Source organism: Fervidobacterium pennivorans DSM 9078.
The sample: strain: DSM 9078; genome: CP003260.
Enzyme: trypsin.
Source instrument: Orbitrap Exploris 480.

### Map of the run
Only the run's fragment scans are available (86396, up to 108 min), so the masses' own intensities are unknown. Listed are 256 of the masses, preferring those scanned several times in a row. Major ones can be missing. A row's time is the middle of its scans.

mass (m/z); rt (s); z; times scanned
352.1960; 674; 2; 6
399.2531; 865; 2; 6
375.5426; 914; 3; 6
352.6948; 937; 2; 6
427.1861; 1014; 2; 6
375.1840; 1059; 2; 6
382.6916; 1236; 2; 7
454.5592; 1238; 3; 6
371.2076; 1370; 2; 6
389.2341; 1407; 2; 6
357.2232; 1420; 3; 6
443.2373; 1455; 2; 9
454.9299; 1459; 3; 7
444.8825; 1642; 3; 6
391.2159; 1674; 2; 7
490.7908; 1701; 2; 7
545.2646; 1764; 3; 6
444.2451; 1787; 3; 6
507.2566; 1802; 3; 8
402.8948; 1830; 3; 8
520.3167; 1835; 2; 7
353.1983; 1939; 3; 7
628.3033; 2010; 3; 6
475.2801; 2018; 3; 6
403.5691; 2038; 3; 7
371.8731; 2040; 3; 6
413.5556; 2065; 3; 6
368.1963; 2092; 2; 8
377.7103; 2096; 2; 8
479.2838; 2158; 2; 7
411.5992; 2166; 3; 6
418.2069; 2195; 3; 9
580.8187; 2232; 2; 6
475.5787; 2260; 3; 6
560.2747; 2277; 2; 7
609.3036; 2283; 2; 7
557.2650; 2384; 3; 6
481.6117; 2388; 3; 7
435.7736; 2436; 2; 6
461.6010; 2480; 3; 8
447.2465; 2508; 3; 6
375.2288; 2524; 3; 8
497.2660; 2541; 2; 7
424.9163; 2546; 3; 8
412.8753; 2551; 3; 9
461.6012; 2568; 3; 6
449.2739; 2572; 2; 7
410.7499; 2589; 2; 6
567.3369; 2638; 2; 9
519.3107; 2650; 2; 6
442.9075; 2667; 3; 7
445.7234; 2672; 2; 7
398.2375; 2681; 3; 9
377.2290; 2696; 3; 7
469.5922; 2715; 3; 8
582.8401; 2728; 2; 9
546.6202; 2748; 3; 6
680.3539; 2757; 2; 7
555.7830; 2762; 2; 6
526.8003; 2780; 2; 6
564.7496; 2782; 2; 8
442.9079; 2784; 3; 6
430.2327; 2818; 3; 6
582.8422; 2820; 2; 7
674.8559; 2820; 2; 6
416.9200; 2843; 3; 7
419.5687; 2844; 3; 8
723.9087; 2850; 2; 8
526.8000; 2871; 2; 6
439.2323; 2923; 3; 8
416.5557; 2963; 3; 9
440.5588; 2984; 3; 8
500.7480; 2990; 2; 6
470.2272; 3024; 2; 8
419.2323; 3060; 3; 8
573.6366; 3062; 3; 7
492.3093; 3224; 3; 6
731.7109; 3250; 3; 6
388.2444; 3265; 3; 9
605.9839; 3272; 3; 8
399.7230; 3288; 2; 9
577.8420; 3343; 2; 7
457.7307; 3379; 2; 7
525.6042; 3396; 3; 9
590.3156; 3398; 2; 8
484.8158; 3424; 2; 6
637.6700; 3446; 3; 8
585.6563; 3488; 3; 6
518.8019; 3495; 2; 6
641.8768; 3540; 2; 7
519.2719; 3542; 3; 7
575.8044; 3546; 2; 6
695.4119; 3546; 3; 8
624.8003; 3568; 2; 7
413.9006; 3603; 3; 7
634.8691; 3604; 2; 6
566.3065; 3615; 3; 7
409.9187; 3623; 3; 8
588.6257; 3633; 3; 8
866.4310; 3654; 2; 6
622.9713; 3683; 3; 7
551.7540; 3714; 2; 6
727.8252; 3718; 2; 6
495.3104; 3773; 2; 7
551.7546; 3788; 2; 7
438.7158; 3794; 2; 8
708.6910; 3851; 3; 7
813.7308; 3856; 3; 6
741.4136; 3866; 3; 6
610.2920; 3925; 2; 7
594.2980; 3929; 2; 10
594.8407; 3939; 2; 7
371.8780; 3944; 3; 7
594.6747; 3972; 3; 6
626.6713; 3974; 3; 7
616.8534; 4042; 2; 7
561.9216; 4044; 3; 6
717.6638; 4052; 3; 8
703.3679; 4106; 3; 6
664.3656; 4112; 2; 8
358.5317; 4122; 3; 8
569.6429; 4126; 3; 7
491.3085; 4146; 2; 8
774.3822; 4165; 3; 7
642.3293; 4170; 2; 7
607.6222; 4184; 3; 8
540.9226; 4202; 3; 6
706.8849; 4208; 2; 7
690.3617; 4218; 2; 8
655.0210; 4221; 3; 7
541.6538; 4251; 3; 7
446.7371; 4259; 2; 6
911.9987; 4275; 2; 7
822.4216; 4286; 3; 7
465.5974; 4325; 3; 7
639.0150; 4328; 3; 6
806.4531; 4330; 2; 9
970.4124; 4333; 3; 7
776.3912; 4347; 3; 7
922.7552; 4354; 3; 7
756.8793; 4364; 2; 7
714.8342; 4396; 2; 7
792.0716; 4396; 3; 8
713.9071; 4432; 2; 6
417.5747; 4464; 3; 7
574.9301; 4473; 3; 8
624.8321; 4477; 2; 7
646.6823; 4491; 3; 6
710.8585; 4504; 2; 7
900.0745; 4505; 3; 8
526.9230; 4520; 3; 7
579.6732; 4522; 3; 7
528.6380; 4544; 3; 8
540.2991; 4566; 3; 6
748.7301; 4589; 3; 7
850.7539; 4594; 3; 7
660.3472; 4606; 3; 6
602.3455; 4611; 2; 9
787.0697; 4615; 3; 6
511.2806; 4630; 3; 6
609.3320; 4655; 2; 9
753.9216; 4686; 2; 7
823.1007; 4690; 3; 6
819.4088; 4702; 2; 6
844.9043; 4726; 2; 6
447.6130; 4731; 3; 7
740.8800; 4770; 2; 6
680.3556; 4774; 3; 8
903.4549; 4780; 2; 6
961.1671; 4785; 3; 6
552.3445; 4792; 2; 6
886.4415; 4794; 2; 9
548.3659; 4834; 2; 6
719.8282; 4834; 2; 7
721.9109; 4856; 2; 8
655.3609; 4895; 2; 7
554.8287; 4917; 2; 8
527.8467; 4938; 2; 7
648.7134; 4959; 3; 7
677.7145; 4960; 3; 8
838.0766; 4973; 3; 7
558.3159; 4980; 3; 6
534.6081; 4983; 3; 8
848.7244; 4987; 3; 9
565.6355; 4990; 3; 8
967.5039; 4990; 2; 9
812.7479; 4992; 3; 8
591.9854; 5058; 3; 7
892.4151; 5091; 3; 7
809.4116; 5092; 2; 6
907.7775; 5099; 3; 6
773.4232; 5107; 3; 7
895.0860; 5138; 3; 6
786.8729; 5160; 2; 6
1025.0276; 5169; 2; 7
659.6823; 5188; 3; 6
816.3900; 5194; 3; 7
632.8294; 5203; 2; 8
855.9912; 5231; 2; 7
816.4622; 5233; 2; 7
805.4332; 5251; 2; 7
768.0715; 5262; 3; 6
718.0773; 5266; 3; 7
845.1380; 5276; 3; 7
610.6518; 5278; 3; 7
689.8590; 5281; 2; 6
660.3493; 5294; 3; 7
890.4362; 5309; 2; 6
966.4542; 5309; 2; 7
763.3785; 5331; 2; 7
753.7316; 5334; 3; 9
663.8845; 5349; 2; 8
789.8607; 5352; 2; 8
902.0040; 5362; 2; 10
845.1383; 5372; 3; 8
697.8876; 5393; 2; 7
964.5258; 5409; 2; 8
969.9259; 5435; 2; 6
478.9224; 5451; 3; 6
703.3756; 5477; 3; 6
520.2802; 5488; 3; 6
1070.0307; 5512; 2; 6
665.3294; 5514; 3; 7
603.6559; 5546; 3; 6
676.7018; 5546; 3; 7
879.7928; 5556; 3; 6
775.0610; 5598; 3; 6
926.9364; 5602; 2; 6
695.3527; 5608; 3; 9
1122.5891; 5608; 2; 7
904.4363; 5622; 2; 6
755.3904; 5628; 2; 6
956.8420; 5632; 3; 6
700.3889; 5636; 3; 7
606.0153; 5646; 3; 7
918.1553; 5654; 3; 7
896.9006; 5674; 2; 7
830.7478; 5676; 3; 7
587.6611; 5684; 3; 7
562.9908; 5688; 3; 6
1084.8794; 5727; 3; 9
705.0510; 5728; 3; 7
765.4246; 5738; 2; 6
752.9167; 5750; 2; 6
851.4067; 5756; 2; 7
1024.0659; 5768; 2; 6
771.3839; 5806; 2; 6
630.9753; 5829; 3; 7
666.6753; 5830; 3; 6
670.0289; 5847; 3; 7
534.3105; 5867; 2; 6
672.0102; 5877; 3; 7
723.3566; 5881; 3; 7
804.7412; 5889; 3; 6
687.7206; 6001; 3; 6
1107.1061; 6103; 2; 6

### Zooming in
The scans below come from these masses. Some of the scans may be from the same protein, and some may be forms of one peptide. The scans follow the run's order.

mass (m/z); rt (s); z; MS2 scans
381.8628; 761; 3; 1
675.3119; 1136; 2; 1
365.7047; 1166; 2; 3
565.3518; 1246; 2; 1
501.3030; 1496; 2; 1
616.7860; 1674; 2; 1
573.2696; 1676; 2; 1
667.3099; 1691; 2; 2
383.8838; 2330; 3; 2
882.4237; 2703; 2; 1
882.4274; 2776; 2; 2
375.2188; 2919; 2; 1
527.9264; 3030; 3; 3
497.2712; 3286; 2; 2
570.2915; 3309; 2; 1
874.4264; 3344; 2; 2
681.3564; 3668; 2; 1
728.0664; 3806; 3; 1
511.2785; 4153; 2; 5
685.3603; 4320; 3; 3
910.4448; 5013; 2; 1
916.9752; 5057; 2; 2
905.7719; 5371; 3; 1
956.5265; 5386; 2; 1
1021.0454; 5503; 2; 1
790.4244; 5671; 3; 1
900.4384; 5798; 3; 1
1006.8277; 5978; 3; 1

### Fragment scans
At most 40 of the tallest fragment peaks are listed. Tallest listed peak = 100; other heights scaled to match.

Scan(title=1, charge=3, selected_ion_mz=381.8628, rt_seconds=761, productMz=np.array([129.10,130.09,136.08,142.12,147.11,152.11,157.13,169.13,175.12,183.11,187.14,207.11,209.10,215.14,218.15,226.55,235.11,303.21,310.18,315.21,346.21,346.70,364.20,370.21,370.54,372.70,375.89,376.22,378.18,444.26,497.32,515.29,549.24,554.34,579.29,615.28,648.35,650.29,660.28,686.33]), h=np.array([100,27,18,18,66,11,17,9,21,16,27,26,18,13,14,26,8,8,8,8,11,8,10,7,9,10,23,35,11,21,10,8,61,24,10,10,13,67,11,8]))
Rank 1: LKDTASSHER, 90%
Source protein: ATP-dependent 6-phosphofructokinase (pfkA, H9UET0)
Identified fragments: y1 = 175.12, y5 = 615.28, y6 = 686.33

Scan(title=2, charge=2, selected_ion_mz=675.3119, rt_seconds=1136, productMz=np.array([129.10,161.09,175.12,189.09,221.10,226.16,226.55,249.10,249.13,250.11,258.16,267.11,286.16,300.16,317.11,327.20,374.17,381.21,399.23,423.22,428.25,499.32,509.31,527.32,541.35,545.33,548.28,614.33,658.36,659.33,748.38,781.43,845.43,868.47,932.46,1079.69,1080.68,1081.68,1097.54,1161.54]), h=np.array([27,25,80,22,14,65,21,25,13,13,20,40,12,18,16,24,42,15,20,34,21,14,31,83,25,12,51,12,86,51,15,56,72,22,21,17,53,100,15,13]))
Rank 1: TSGGDSPGM[Oxidation]NAAIR, 70%
Source protein: ATP-dependent 6-phosphofructokinase (pfkA, H9UET0), if the peptide is right
Identified fragments: a2 = 161.09, y1 = 175.12, b2 = 189.09, internal SGGD = 317.11, y8++ = 423.22, y7 = 748.38, y8-CH4SO = 781.43, y8 = 845.43, y9-CH4SO = 868.47, y9 = 932.46, y12-CH4SO = 1097.54, y12 = 1161.54

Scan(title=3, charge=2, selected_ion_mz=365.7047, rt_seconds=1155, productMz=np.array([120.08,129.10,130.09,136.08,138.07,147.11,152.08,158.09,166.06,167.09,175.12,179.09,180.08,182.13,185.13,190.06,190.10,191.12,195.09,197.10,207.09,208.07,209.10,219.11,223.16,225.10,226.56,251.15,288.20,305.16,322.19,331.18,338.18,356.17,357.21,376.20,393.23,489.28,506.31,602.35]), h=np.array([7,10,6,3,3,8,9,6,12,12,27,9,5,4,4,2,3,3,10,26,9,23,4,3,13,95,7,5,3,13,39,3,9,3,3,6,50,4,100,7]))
Rank 1: not identified

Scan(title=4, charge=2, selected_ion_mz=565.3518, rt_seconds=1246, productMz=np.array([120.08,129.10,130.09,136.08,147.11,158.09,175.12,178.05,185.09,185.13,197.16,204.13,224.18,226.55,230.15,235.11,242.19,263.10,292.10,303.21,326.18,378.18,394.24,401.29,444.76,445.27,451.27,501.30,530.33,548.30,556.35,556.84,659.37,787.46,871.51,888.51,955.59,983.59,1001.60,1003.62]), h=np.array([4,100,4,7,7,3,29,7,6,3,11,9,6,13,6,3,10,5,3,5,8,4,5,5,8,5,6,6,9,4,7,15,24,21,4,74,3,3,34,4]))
Rank 1: KLTKEELIR, 99%
Source protein: Rubrerythrin (Ferpe_0488, H9UAT3)
Identified fragments: y1-NH3 = 158.09, y1 = 175.12, b2-H2O = 224.18, internal TK = 230.15, b2 = 242.19, y6++ = 394.24, y3 = 401.29, y7++ = 444.76, y8++ = 501.30, y4 = 530.33, parent-H2O++ = 556.35, parent-NH3++ = 556.84, y5 = 659.37, y6 = 787.46, y7 = 888.51, b8 = 955.59, y8-H2O = 983.59, y8 = 1001.60

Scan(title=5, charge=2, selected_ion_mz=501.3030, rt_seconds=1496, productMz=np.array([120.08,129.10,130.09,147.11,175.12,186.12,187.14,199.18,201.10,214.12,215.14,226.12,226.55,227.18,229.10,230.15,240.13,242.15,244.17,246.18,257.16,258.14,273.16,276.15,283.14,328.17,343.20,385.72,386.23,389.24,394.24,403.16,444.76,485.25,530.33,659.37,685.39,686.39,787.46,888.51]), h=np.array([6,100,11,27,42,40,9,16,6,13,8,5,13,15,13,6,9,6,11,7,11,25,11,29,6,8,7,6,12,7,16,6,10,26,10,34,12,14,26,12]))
Relative to scan 4, this peptide measures about 128.10 Da lighter. Shared peaks include scan 4's y1, y4, y5, y6, y6++, y7 and y7++.
Rank 1: LTKEELIR, 90%
Source protein: Rubrerythrin (Ferpe_0488, H9UAT3)
Identified fragments: y1 = 175.12, a2 = 187.14, b2 = 215.14, y6-NH3++ = 385.72, y6++ = 394.24, y7++ = 444.76, y4 = 530.33, y5 = 659.37, y6 = 787.46, y7 = 888.51

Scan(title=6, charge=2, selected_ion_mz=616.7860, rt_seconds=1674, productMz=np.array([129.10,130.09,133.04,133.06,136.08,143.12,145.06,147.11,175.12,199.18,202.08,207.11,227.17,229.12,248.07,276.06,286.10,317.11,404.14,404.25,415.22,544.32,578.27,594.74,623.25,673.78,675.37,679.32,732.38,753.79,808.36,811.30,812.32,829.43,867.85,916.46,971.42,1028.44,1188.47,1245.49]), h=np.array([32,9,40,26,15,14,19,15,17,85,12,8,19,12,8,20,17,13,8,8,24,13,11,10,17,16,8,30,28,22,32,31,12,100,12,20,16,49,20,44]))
Rank 1: SGGDSPGMNAAIR, 99%
Source protein: ATP-dependent 6-phosphofructokinase (pfkA, H9UET0)
Identified fragments: b2 = 145.06, y1 = 175.12, b3 = 202.08, b4 = 317.11, b5 = 404.14, y8++ = 415.22, y5 = 544.32, y7 = 732.38, y8 = 829.43, y9 = 916.46

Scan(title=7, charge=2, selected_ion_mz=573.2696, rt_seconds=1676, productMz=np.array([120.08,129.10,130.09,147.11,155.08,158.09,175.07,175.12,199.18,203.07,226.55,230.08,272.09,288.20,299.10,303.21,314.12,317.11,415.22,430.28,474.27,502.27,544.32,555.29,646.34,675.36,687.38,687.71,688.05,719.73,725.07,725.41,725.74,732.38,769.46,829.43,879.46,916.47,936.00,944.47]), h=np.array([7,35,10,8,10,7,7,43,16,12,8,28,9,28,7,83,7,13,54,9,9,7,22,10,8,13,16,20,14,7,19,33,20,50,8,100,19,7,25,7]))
Against scan 6, this peptide measures about 87.03 Da lighter. Recurring here: that scan's y1, y5, y7, y8, y8++ and y9. Moved by the same mass: scan 6's b4 to 230.08 (b3 here), b5 to 317.11 (b4 here).
Rank 1: GGDSPGMNAAIR, 99%
Source protein: ATP-dependent 6-phosphofructokinase (pfkA, H9UET0)
Identified fragments: internal PG = 155.08, y1-NH3 = 158.09, internal DS-CO = 175.07, y1 = 175.12, internal DS = 203.07, b3 = 230.08, y2 = 288.20, b4-H2O = 299.10, b4 = 317.11, y8++ = 415.22, y4 = 430.28, y5 = 544.32, y6 = 675.36, y7 = 732.38, y8 = 829.43, y9 = 916.47

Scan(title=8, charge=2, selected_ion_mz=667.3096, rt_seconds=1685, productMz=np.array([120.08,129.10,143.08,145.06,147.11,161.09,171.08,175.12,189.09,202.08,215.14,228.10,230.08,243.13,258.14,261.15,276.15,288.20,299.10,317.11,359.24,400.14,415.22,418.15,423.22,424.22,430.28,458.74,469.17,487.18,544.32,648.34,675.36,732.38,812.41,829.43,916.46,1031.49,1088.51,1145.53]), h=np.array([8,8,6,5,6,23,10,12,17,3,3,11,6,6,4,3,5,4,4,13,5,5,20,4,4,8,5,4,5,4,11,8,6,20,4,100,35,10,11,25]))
Relative to scan 6, this peptide measures about 101.05 Da heavier. Shared peaks include that scan's y1, y5, y7, y8, y8++ and y9. Moved by the same mass: scan 6's b4 to 418.15 (b5 here).
Rank 1: TSGGDSPGMNAAIR, 99%
Source protein: ATP-dependent 6-phosphofructokinase (pfkA, H9UET0)
Identified fragments: internal AA = 143.08, internal SG = 145.06, a2 = 161.09, b2-H2O = 171.08, y1 = 175.12, b2 = 189.09, internal SGG = 202.08, b3-H2O = 228.10, internal GGD = 230.08, y2 = 288.20, internal SGGD = 317.11, y3 = 359.24, b5-H2O = 400.14, y8++ = 415.22, b5 = 418.15, y4 = 430.28, y9++ = 458.74, b6-H2O = 487.18, y5 = 544.32, y6 = 675.36, y7 = 732.38, y8-NH3 = 812.41, y8 = 829.43, y9 = 916.46, y10 = 1031.49, y11 = 1088.51, y12 = 1145.53

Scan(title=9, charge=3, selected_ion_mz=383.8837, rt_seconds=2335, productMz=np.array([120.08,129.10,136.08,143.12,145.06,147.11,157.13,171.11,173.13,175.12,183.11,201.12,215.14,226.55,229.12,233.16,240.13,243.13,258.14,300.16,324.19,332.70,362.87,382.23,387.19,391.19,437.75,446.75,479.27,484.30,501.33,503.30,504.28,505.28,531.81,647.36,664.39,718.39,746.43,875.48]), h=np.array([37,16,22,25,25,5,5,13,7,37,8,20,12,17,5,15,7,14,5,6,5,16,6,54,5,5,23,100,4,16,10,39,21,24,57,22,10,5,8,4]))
Rank 1: SGLEVYGIRR, 99%
Source protein: ATP-dependent 6-phosphofructokinase (pfkA, H9UET0)
Identified fragments: immonium Y = 136.08, internal GL-CO = 143.12, b2 = 145.06, internal GL = 171.11, y1 = 175.12, internal EV-CO = 201.12, internal LE-CO = 215.14, internal EV = 229.12, b3-H2O = 240.13, internal LE = 243.13, b3 = 258.14, internal GLE = 300.16, y5-NH3++ = 324.19, y5++ = 332.70, y6++ = 382.23, b4 = 387.19, y7-H2O++ = 437.75, y7++ = 446.75, y4-NH3 = 484.30, y4 = 501.33, y8++ = 503.30, y9++ = 531.81, y5-NH3 = 647.36, y5 = 664.39, y6-NH3 = 746.43, y7-NH3 = 875.48

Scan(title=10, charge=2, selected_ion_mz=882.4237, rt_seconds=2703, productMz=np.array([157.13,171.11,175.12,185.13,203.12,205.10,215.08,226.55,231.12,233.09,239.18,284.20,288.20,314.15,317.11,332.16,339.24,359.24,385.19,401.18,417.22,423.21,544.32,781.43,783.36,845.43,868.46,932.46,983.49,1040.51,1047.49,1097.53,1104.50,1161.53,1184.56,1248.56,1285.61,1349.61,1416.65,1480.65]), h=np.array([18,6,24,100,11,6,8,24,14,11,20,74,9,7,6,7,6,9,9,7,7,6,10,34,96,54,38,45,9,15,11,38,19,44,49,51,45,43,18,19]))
Compared with scan 8, the neutral mass is about 430.23 Da heavier. Shared peaks include that scan's y1, y2, y3 and y5.
Rank 1: IAVMTSGGDSPGM[Oxidation]NAAIR, 99%
Source protein: ATP-dependent 6-phosphofructokinase (pfkA, H9UET0)
Identified fragments: a2 = 157.13, internal AV = 171.11, y1 = 175.12, b2 = 185.13, internal VM-CO = 203.12, internal MT-CO = 205.10, internal MT-H2O = 215.08, internal VM = 231.12, internal MT = 233.09, b3 = 284.20, y2 = 288.20, internal VMT-H2O = 314.15, internal SGGD = 317.11, internal VMT = 332.16, y3 = 359.24, y5 = 544.32, y8-CH4SO = 781.43, y8 = 845.43, y9-CH4SO = 868.46, y9 = 932.46, y10-CH4SO = 983.49, y11-CH4SO = 1040.51, y10 = 1047.49, y12-CH4SO = 1097.53, y11 = 1104.50, y12 = 1161.53, y13-CH4SO = 1184.56, y13 = 1248.56, y14-CH4SO = 1285.61, y14 = 1349.61, y15-CH4SO = 1416.65, y15 = 1480.65

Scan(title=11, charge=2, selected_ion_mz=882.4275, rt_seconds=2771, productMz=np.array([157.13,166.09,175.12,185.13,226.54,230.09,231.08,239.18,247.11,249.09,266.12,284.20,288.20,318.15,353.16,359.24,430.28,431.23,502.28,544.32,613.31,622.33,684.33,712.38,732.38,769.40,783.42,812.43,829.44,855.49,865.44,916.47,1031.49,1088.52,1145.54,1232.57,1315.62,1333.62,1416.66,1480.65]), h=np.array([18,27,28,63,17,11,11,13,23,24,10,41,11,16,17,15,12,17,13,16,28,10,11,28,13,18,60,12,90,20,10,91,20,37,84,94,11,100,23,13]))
Same precursor as scan 10. A modification may sit on another residue here, which would move the fragments between the two sites. The peaks in common include that scan's b2, b3, y1, y2, y3, y5 and y15.
Rank 1: IAVM[Oxidation]TSGGDSPGMNAAIR, 99%
Source protein: ATP-dependent 6-phosphofructokinase (pfkA, H9UET0)
Identified fragments: a2 = 157.13, y1 = 175.12, b2 = 185.13, internal M[Oxidation]T-H2O = 231.08, internal VM[Oxidation] = 247.11, internal M[Oxidation]T = 249.09, b3 = 284.20, y2 = 288.20, internal AVM[Oxidation] = 318.15, y3 = 359.24, y4 = 430.28, b4 = 431.23, y5 = 544.32, y7 = 732.38, y8 = 829.44, y9 = 916.47, y10 = 1031.49, y11 = 1088.52, y12 = 1145.54, y13 = 1232.57, y14-H2O = 1315.62, y14 = 1333.62, y15-CH4SO = 1416.66, y15 = 1480.65

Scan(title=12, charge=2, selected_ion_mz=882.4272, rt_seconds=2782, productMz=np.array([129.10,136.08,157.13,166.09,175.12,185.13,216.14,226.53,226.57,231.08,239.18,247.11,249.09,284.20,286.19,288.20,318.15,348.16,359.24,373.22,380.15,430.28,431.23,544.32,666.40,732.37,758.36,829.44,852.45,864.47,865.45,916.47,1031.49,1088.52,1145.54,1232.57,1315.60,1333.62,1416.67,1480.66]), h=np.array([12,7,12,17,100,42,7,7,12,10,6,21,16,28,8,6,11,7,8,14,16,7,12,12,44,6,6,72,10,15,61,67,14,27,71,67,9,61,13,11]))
Same precursor as scan 11 and at about the same time. The peaks in common include that scan's y8, y9, y10, y11, y12, y13, y14 and y15.
Rank 1: IAVM[Oxidation]TSGGDSPGMNAAIR, 99%
Source protein: ATP-dependent 6-phosphofructokinase (pfkA, H9UET0)
Identified fragments: a2 = 157.13, y1 = 175.12, b2 = 185.13, internal M[Oxidation]T-H2O = 231.08, internal VM[Oxidation] = 247.11, internal M[Oxidation]T = 249.09, b3 = 284.20, y2 = 288.20, internal AVM[Oxidation] = 318.15, internal VM[Oxidation]T = 348.16, y3 = 359.24, y4 = 430.28, b4 = 431.23, y5 = 544.32, y8 = 829.44, y9 = 916.47, y10 = 1031.49, y11 = 1088.52, y12 = 1145.54, y13 = 1232.57, y14 = 1333.62, y15 = 1480.66

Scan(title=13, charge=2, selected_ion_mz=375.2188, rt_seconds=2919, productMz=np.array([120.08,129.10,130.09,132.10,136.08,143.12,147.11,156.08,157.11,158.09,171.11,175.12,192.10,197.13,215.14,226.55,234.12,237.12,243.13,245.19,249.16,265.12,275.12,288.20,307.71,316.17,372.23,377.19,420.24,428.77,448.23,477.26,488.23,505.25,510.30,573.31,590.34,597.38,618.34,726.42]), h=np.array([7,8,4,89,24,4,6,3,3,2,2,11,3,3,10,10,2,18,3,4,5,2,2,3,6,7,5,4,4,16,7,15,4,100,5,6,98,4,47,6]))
Rank 1: RGYAGLL, 90%
Source protein: ATP-dependent 6-phosphofructokinase (pfkA, H9UET0)
Identified fragments: y1 = 132.10, immonium Y = 136.08, internal GL-CO = 143.12, internal GL = 171.11, y2 = 245.19, b3 = 377.19, a4 = 420.24, b4 = 448.23, a5 = 477.26, b5-NH3 = 488.23, b5 = 505.25, a6 = 590.34, b6 = 618.34

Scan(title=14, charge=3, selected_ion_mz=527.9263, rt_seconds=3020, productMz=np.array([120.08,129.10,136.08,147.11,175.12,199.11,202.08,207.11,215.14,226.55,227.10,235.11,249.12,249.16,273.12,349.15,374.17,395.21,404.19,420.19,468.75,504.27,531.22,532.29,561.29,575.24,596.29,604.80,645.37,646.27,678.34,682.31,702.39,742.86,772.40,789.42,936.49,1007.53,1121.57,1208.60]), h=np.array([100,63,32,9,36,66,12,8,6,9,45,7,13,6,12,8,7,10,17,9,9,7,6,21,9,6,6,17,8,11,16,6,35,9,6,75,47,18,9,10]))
Rank 1: PEFSNAFSGLKNDR, 99%
Source protein: Rubrerythrin (Ferpe_0488, H9UAT3)
Identified fragments: immonium F = 120.08, y1 = 175.12, a2 = 199.11, internal SN = 202.08, internal FS-CO = 207.11, b2 = 227.10, internal FS = 235.11, y2-NH3 = 273.12, internal FSN = 349.15, b3 = 374.17, y7++ = 395.21, y3 = 404.19, internal FSNA = 420.19, y8++ = 468.75, y9++ = 504.27, y4 = 532.29, y10++ = 561.29, b5 = 575.24, y11-NH3++ = 596.29, y11++ = 604.80, y5 = 645.37, y12++ = 678.34, y6 = 702.39, y13++ = 742.86, y7-NH3 = 772.40, y7 = 789.42, y8 = 936.49, y9 = 1007.53, y10 = 1121.57, y11 = 1208.60

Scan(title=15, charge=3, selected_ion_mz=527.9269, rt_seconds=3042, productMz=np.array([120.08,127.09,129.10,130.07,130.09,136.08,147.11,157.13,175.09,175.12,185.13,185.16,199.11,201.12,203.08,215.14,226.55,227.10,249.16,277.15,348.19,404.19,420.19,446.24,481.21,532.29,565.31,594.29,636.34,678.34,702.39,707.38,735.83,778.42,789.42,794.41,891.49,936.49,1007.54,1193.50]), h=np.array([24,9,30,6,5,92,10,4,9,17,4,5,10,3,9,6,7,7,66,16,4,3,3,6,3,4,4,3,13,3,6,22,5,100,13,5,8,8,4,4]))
The same precursor as scan 14 and at about the same time. Recurring here: that scan's y1, y3, y4, y6, y7, y8, y9 and y12++.
Rank 1: PEFSNAFSGLKNDR, 99%
Source protein: Rubrerythrin (Ferpe_0488, H9UAT3)
Identified fragments: immonium F = 120.08, y1 = 175.12, a2 = 199.11, b2 = 227.10, y3 = 404.19, y4 = 532.29, y12++ = 678.34, y6 = 702.39, y7 = 789.42, y8 = 936.49, y9 = 1007.54
Likely interfering peptide: YIAAANYLR, 2+, precursor 527.79. Ions: b2 = 277.15, b3 = 348.19, y4 = 565.31, y5 = 636.34, y6 = 707.38, y7 = 778.42

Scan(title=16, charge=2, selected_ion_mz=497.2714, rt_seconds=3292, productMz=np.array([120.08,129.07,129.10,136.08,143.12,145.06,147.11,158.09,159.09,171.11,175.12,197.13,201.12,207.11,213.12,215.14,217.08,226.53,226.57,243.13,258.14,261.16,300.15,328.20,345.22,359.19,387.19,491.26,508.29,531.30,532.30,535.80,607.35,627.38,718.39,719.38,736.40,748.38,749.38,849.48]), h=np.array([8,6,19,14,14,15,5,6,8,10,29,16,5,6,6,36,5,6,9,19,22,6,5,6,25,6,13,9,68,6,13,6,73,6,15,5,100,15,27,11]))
Against scan 9, this peptide measures about 156.10 Da lighter. Recurring here: scan 9's b2, b3, b4 and y1. Moved by the same mass: scan 9's y4 to 345.22 (y3 here), y5 to 508.29 (y4 here).
Rank 1: SGLEVYGIR, 99%
Source protein: ATP-dependent 6-phosphofructokinase (pfkA, H9UET0)
Identified fragments: immonium Y = 136.08, internal GL-CO = 143.12, b2 = 145.06, y1-NH3 = 158.09, internal GL = 171.11, y1 = 175.12, internal LE-CO = 215.14, internal LE = 243.13, b3 = 258.14, internal GLE = 300.15, y3-NH3 = 328.20, y3 = 345.22, a4 = 359.19, b4 = 387.19, y4-NH3 = 491.26, y4 = 508.29, y5 = 607.35, y6-H2O = 718.39, y6 = 736.40, y7 = 849.48

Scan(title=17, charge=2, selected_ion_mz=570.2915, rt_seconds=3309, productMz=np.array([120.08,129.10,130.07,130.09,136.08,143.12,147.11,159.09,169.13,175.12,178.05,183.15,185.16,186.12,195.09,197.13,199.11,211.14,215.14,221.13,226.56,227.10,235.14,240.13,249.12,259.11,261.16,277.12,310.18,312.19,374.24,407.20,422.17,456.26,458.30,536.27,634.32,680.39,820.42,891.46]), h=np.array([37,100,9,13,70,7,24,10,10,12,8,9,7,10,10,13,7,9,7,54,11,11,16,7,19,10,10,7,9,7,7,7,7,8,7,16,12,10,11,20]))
Rank 1: TFASVGGIMEK, 99%
Source protein: ATP-dependent 6-phosphofructokinase (pfkA, H9UET0)
Identified fragments: immonium F = 120.08, y1-H2O = 129.10, y1-NH3 = 130.09, y1 = 147.11, a2 = 221.13, b2 = 249.12, b4 = 407.20, y6 = 634.32, y8 = 820.42, y9 = 891.46

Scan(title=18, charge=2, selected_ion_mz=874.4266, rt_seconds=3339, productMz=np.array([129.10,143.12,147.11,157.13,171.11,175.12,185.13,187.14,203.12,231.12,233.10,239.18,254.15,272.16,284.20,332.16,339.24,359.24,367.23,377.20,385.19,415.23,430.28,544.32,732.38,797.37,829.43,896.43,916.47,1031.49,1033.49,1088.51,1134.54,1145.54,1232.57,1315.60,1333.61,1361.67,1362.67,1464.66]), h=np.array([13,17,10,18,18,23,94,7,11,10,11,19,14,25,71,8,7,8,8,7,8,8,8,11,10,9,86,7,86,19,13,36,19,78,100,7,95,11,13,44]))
Compared with scan 10, this peptide measures about 15.99 Da lighter. The peaks in common include scan 10's b2, b3, y1, y3 and y5. Shifted by that mass: scan 10's y8 to 829.43, y9 to 916.47, y10 to 1031.49, y11 to 1088.51, y12 to 1145.54.
Rank 1: IAVMTSGGDSPGMNAAIR, 99%
Source protein: ATP-dependent 6-phosphofructokinase (pfkA, H9UET0)
Identified fragments: internal AV-CO = 143.12, a2 = 157.13, internal AV = 171.11, y1 = 175.12, b2 = 185.13, internal VM-CO = 203.12, internal VM = 231.12, internal MT = 233.10, b3 = 284.20, internal VMT = 332.16, y3 = 359.24, y4 = 430.28, y5 = 544.32, y7 = 732.38, y8 = 829.43, y9 = 916.47, y10 = 1031.49, y11 = 1088.51, y12 = 1145.54, y13 = 1232.57, y14-H2O = 1315.60, y14 = 1333.61, y15 = 1464.66

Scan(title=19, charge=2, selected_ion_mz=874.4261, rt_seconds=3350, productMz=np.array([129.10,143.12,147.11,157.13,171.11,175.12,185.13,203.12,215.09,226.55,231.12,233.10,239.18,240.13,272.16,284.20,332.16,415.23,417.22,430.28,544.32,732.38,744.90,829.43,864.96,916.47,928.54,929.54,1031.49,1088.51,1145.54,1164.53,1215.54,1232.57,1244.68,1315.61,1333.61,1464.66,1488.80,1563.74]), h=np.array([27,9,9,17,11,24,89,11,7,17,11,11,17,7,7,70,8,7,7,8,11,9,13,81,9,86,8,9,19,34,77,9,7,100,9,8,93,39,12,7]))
Same precursor as scan 18 and at about the same time. Recurring here: scan 18's y8, y9, y10, y11, y12, y13, y14 and y15.
Rank 1: IAVMTSGGDSPGMNAAIR, 99%
Source protein: ATP-dependent 6-phosphofructokinase (pfkA, H9UET0)
Identified fragments: internal AV-CO = 143.12, a2 = 157.13, internal AV = 171.11, y1 = 175.12, b2 = 185.13, internal VM-CO = 203.12, internal MT-H2O = 215.09, internal VM = 231.12, internal MT = 233.10, b3 = 284.20, internal VMT = 332.16, y4 = 430.28, y5 = 544.32, y7 = 732.38, y8 = 829.43, y9 = 916.47, y10 = 1031.49, y11 = 1088.51, y12 = 1145.54, y13-NH3 = 1215.54, y13 = 1232.57, y14-H2O = 1315.61, y14 = 1333.61, y15 = 1464.66, y16 = 1563.74

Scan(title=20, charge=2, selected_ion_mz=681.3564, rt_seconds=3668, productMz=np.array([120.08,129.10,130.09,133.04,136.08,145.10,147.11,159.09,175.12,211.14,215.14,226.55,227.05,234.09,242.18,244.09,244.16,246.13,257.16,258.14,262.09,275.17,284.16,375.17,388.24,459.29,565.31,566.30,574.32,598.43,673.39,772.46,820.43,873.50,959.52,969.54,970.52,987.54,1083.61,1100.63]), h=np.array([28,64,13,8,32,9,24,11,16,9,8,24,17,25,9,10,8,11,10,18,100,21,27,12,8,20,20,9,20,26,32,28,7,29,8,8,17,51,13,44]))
Rank 1: TC[Carbamidomethyl]LNTVVDAIQK, 99%
Source protein: ATP-dependent 6-phosphofructokinase (pfkA, H9UET0)
Identified fragments: y1-H2O = 129.10, y1-NH3 = 130.09, immonium C(cam) = 133.04, y1 = 147.11, a2 = 234.09, y2-H2O = 257.16, y2-NH3 = 258.14, b2 = 262.09, y2 = 275.17, b3 = 375.17, y4 = 459.29, y5 = 574.32, y6 = 673.39, y7 = 772.46, y8 = 873.50, y9-H2O = 969.54, y9-NH3 = 970.52, y9 = 987.54, y10-NH3 = 1083.61, y10 = 1100.63

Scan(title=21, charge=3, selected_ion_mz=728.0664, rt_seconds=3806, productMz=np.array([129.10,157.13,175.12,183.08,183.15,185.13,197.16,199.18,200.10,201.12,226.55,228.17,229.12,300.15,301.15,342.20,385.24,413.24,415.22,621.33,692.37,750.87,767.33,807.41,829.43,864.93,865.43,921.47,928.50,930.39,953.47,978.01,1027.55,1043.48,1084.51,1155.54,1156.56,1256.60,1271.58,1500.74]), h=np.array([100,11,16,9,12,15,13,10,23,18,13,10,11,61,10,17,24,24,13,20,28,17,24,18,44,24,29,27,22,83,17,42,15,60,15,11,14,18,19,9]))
Rank 1: KVLLDIADEEKVHAGEFLR, 99%
Source protein: Rubrerythrin (Ferpe_0488, H9UAT3)
Identified fragments: y1 = 175.12, b2 = 228.17, internal LLD = 342.20, y5 = 621.33, y6 = 692.37, y13++ = 750.87, y14++ = 807.41, y7 = 829.43, y15++ = 864.93, y15++ iso1 = 865.43, y16++ = 921.47, y8 = 928.50, y17++ = 978.01, y18++ = 1027.55, y13 = 1500.74
Likely interfering peptide: LADIIYNYGEER, 2+, precursor 728.36. Ions: b2 = 185.13, b3 = 300.15, b4 = 413.24, y6 = 767.33, y7 = 930.39, y8 = 1043.48, y9 = 1156.56, y10 = 1271.58

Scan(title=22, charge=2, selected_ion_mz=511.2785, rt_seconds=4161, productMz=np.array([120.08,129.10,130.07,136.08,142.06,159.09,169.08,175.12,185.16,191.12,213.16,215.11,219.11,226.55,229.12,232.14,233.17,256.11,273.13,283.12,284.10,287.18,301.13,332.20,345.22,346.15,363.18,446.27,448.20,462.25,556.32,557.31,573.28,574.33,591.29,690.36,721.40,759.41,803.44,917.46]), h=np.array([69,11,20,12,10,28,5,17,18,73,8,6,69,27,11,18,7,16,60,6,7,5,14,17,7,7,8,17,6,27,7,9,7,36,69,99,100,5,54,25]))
Rank 1: AFIVEVMGR, 99%
Source protein: ATP-dependent 6-phosphofructokinase (pfkA, H9UET0)
Identified fragments: immonium F = 120.08, y1 = 175.12, internal IV-CO = 185.16, a2 = 191.12, internal IV = 213.16, y2-NH3 = 215.11, b2 = 219.11, internal VE = 229.12, y2 = 232.14, b3 = 332.20, y3-NH3 = 346.15, y3 = 363.18, y4 = 462.25, y5-H2O = 573.28, y5 = 591.29, y6 = 690.36, y7 = 803.44
Likely interfering peptide: NWFQTLGR, 2+, precursor 511.26. Ions: b2 = 301.13, y3 = 345.22, y4 = 446.27, b3 = 448.20, y5 = 574.33, y6 = 721.40

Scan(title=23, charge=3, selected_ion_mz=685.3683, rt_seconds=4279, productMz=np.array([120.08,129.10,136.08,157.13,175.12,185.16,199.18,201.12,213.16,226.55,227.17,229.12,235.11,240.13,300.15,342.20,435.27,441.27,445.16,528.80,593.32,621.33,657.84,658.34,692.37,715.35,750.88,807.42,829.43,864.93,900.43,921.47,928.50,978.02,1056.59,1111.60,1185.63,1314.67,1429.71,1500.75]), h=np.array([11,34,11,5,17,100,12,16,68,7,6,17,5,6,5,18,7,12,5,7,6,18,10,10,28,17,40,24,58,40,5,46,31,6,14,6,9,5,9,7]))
Compared with scan 21, this peptide measures about 128.09 Da lighter. The peaks in common include that scan's y7, y8, y13, y13++, y14++, y15++, y16++ and y17++.
Rank 1: VLLDIADEEKVHAGEFLR, 99%
Source protein: Rubrerythrin (Ferpe_0488, H9UAT3)
Identified fragments: immonium F = 120.08, y1 = 175.12, a2 = 185.16, internal LL-CO = 199.18, internal LD-CO = 201.12, b2 = 213.16, internal LL = 227.17, internal LD = 229.12, internal DIA = 300.15, internal LLD = 342.20, y3 = 435.27, b4 = 441.27, internal ADEE = 445.16, y9++ = 528.80, y10++ = 593.32, y5 = 621.33, y11++ = 657.84, y11++ iso1 = 658.34, y6 = 692.37, y12++ = 715.35, y13++ = 750.88, y14++ = 807.42, y7 = 829.43, y15++ = 864.93, y16++ = 921.47, y8 = 928.50, y17++ = 978.02, y9 = 1056.59, y10 = 1185.63, y11 = 1314.67, y12 = 1429.71, y13 = 1500.75

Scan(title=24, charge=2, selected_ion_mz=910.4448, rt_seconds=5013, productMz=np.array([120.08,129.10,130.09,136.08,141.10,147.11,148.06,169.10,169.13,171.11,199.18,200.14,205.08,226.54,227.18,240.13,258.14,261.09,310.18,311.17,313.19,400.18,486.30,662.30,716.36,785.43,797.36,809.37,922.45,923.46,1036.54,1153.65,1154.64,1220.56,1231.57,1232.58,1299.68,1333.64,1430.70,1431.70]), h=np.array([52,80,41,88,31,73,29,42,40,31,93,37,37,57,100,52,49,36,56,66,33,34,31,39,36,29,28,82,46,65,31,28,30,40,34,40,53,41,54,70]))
Rank 1: LLMELDDKEFEFYK, 90%
Source protein: Rubrerythrin (Ferpe_0488, H9UAT3)
Identified fragments: immonium F = 120.08, y1-H2O = 129.10, y1-NH3 = 130.09, immonium Y = 136.08, y1 = 147.11, a2 = 199.18, b2 = 227.18, y2 = 310.18, y12++ = 797.36, y9 = 1220.56, y10 = 1333.64

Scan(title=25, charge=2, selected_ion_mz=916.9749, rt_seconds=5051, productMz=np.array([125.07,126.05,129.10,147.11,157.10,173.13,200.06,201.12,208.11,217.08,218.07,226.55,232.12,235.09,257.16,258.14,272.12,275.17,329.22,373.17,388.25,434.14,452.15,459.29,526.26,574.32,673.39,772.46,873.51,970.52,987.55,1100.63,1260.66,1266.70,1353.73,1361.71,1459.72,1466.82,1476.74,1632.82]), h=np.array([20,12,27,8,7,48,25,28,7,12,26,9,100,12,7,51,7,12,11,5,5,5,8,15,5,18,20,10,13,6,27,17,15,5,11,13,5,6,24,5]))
Against scan 20, the neutral mass is about 471.24 Da heavier. The peaks in common include that scan's y2, y4, y5, y6, y7, y8, y9 and y10.
Rank 1: SIGVDTC[Carbamidomethyl]LNTVVDAIQK, 99%
Source protein: ATP-dependent 6-phosphofructokinase (pfkA, H9UET0)
Identified fragments: y1-H2O = 129.10, y1 = 147.11, internal GV = 157.10, a2 = 173.13, b2 = 201.12, internal DT = 217.08, y2-H2O = 257.16, b3 = 258.14, internal GVD = 272.12, y2 = 275.17, internal GVDT = 373.17, y4 = 459.29, y5 = 574.32, y6 = 673.39, y7 = 772.46, y8 = 873.51, y9-NH3 = 970.52, y9 = 987.55, y10 = 1100.63, y11 = 1260.66, y12 = 1361.71, y13-NH3 = 1459.72, y13 = 1476.74, y15 = 1632.82

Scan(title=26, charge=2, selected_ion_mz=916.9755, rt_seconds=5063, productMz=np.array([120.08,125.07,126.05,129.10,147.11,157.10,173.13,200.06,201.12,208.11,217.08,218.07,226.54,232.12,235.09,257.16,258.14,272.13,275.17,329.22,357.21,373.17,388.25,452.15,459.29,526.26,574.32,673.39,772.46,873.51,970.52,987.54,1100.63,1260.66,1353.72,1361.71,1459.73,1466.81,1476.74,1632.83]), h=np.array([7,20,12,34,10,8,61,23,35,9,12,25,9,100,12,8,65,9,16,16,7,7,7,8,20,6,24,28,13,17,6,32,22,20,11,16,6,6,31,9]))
The same precursor as scan 25 and at about the same time. Recurring here: that scan's y7, y8, y9, y10, y11, y12, y13 and y15.
Rank 1: SIGVDTC[Carbamidomethyl]LNTVVDAIQK, 99%
Source protein: ATP-dependent 6-phosphofructokinase (pfkA, H9UET0)
Identified fragments: y1-H2O = 129.10, y1 = 147.11, internal GV = 157.10, a2 = 173.13, b2 = 201.12, internal DT = 217.08, y2-H2O = 257.16, b3 = 258.14, internal GVD = 272.13, y2 = 275.17, a4 = 329.22, b4 = 357.21, internal GVDT = 373.17, y4 = 459.29, y5 = 574.32, y6 = 673.39, y7 = 772.46, y8 = 873.51, y9-NH3 = 970.52, y9 = 987.54, y10 = 1100.63, y11 = 1260.66, y12 = 1361.71, y13 = 1476.74, y15 = 1632.83

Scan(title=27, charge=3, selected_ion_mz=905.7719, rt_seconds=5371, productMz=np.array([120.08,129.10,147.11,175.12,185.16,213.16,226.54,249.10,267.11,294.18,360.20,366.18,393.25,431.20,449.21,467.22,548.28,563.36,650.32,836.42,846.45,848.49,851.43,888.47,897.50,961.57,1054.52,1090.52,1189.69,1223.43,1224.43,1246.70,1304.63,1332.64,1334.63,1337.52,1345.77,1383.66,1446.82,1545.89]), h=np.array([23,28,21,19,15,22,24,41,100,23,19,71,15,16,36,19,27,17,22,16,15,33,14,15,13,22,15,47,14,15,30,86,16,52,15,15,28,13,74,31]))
Rank 1: RGYAGLLDEDIEPMTFASVGGIM[Oxidation]EK, 90%
Source protein: ATP-dependent 6-phosphofructokinase (pfkA, H9UET0)
Identified fragments: immonium F = 120.08, y1-H2O = 129.10, y1 = 147.11, b4-NH3 = 431.20, y6 = 650.32, y8 = 836.42, b8 = 846.45, y10 = 1054.52, b10 = 1090.52, b12 = 1332.64, y13 = 1383.66

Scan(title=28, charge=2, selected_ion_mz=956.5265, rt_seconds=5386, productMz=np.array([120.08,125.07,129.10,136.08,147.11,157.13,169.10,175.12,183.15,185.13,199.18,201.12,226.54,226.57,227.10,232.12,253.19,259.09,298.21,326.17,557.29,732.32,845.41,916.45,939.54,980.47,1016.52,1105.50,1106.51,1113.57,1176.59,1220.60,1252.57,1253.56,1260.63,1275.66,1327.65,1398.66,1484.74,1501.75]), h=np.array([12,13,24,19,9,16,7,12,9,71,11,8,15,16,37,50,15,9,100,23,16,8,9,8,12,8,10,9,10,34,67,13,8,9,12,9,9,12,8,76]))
Rank 1: AIIIPEVPVNYEELANK, 90%
Source protein: ATP-dependent 6-phosphofructokinase (pfkA, H9UET0)
Identified fragments: y1-H2O = 129.10, immonium Y = 136.08, y1 = 147.11, a2 = 157.13, b2 = 185.13, internal PE = 227.10, internal EE = 259.09, b3 = 298.21, internal PEV = 326.17, y5-NH3 = 557.29, internal PVNYEE = 732.32, y8 = 980.47, y10 = 1176.59, y11 = 1275.66, y13-NH3 = 1484.74, y13 = 1501.75

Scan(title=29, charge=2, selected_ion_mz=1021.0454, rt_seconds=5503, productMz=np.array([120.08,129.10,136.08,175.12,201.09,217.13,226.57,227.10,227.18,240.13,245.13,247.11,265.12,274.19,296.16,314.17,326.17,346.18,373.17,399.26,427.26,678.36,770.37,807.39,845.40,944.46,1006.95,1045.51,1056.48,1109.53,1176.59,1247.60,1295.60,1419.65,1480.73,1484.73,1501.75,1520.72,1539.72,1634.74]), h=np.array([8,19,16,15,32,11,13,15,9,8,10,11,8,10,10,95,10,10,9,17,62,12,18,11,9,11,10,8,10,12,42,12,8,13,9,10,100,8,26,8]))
Relative to scan 28, this peptide measures about 129.04 Da heavier. Recurring here: scan 28's y10 and y13. Moved by the same mass: that scan's b2 to 314.17 (b3 here), b3 to 427.26 (b4 here).
Rank 1: EAIIIPEVPVNYEELANK, 90%
Source protein: ATP-dependent 6-phosphofructokinase (pfkA, H9UET0)
Identified fragments: y1-H2O = 129.10, immonium Y = 136.08, b2 = 201.09, internal PE = 227.10, internal II = 227.18, b3-H2O = 296.16, b3 = 314.17, internal PEV = 326.17, a4 = 399.26, b4 = 427.26, y10 = 1176.59, y13-NH3 = 1484.73, y13 = 1501.75

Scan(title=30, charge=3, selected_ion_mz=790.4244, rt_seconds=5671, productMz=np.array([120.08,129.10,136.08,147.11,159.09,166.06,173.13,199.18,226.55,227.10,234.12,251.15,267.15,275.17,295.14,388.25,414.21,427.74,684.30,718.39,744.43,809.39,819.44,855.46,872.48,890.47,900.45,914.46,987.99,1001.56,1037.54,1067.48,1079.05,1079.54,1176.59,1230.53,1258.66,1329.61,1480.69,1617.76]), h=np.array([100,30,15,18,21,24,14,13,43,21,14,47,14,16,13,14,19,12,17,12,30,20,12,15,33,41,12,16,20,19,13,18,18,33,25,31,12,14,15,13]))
Rank 1: VTGAEAIIIPEVPVNYEELANK, 50%
Source protein: ATP-dependent 6-phosphofructokinase (pfkA, H9UET0), if the peptide is right
Identified fragments: y1-H2O = 129.10, immonium Y = 136.08, y1 = 147.11, a2 = 173.13, y15-H2O++ = 855.46, y9 = 1079.54, y10 = 1176.59

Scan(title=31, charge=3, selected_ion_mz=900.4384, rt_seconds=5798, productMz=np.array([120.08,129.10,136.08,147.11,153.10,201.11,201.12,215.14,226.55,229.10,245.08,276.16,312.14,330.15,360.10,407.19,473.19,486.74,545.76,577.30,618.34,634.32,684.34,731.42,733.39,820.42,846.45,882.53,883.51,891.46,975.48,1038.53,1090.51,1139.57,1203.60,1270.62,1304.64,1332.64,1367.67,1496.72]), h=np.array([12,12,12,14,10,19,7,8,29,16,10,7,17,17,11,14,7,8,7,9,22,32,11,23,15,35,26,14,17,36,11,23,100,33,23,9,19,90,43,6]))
Against scan 27, this peptide measures about 16.00 Da lighter. Recurring here: scan 27's b8, b10, b12 and y1. Shifted by that mass: that scan's y6 to 634.32, y8 to 820.42, y10 to 1038.53, y13 to 1367.67.
Rank 1: RGYAGLLDEDIEPMTFASVGGIMEK, 99%
Source protein: ATP-dependent 6-phosphofructokinase (pfkA, H9UET0)
Identified fragments: immonium F = 120.08, y1-H2O = 129.10, immonium Y = 136.08, y1 = 147.11, internal DE = 245.08, y2 = 276.16, internal PMT-H2O = 312.14, internal PMT = 330.15, internal DED = 360.10, y3 = 407.19, internal LDED = 473.19, b10++ = 545.76, y5 = 577.30, b6 = 618.34, y6 = 634.32, y13++ = 684.34, b7 = 731.42, y7 = 733.39, y8 = 820.42, b8 = 846.45, y9 = 891.46, b9 = 975.48, y10 = 1038.53, b10 = 1090.51, y11 = 1139.57, b11 = 1203.60, y12 = 1270.62, a12 = 1304.64, b12 = 1332.64, y13 = 1367.67, y14 = 1496.72

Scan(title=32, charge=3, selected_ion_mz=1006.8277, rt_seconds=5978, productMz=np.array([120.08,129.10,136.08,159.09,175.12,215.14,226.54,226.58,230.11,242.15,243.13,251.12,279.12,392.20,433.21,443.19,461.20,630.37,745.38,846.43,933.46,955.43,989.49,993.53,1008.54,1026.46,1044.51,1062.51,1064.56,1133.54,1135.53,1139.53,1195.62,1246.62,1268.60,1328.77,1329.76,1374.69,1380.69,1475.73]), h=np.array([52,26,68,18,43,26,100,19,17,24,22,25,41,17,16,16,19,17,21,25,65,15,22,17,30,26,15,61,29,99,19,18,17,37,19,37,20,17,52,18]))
Rank 1: FMIAAEYEAIQLYTQLAESTDNELVR, 99%
Source protein: Rubrerythrin (Ferpe_0488, H9UAT3)
Identified fragments: immonium F = 120.08, immonium Y = 136.08, y1 = 175.12, internal EL-CO = 215.14, internal TQ = 230.11, internal IQ = 242.15, internal EL = 243.13, a2 = 251.12, b2 = 279.12, b3 = 392.20, y5 = 630.37, y6 = 745.38, y7 = 846.43, y8 = 933.46, b8 = 955.43, b9 = 1026.46, y9-H2O = 1044.51, y9 = 1062.51, y10 = 1133.54, b10 = 1139.53, y11 = 1246.62, y12 = 1374.69, b12 = 1380.69, y13 = 1475.73

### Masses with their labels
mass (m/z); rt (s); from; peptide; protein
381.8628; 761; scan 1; LKDTASSHER; pfkA
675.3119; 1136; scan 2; TSGGDSPGM[Oxidation]NAAIR (uncertain); pfkA, if the peptide is right
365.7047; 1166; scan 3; unassigned; -
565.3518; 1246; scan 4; KLTKEELIR; Rubrerythrin (H9UAT3)
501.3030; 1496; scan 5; LTKEELIR; Rubrerythrin (H9UAT3)
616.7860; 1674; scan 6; SGGDSPGMNAAIR; pfkA
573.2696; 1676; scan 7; GGDSPGMNAAIR; pfkA
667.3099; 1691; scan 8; TSGGDSPGMNAAIR; pfkA
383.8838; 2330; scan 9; SGLEVYGIRR; pfkA
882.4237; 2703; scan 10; IAVMTSGGDSPGM[Oxidation]NAAIR; pfkA
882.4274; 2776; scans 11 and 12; IAVM[Oxidation]TSGGDSPGMNAAIR; pfkA
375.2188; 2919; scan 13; RGYAGLL; pfkA
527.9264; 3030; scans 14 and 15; PEFSNAFSGLKNDR; Rubrerythrin (H9UAT3)
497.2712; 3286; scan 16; SGLEVYGIR; pfkA
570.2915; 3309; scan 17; TFASVGGIMEK; pfkA
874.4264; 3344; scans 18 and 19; IAVMTSGGDSPGMNAAIR; pfkA
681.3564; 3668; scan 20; TC[Carbamidomethyl]LNTVVDAIQK; pfkA
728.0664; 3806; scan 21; KVLLDIADEEKVHAGEFLR; Rubrerythrin (H9UAT3)
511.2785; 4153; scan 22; AFIVEVMGR; pfkA
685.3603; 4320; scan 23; VLLDIADEEKVHAGEFLR; Rubrerythrin (H9UAT3)
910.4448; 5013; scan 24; LLMELDDKEFEFYK; Rubrerythrin (H9UAT3)
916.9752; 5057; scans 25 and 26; SIGVDTC[Carbamidomethyl]LNTVVDAIQK; pfkA
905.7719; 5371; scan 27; RGYAGLLDEDIEPMTFASVGGIM[Oxidation]EK; pfkA
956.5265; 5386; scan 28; AIIIPEVPVNYEELANK; pfkA
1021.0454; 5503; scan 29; EAIIIPEVPVNYEELANK; pfkA
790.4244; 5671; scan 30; VTGAEAIIIPEVPVNYEELANK (uncertain); pfkA, if the peptide is right
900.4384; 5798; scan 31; RGYAGLLDEDIEPMTFASVGGIMEK; pfkA
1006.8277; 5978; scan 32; FMIAAEYEAIQLYTQLAESTDNELVR; Rubrerythrin (H9UAT3)

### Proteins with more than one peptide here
- Scans 1, 6, 7, 8, 9, 10, 11, 12, 13, 16, 17, 18, 19, 20, 22, 25, 26, 27, 28, 29 and 31: 15 peptides of ATP-dependent 6-phosphofructokinase (pfkA, H9UET0). These scans cover residues 4-21, 30-63, 137-172 and 188-205 of its 319 residues. Scans 2 and 30 may belong here too.
- Scans 4, 5, 14, 15, 21, 23, 24 and 32: 7 peptides of Rubrerythrin (Ferpe_0488, H9UAT3). These scans cover residues 2-24 and 28-86 of its 109 residues.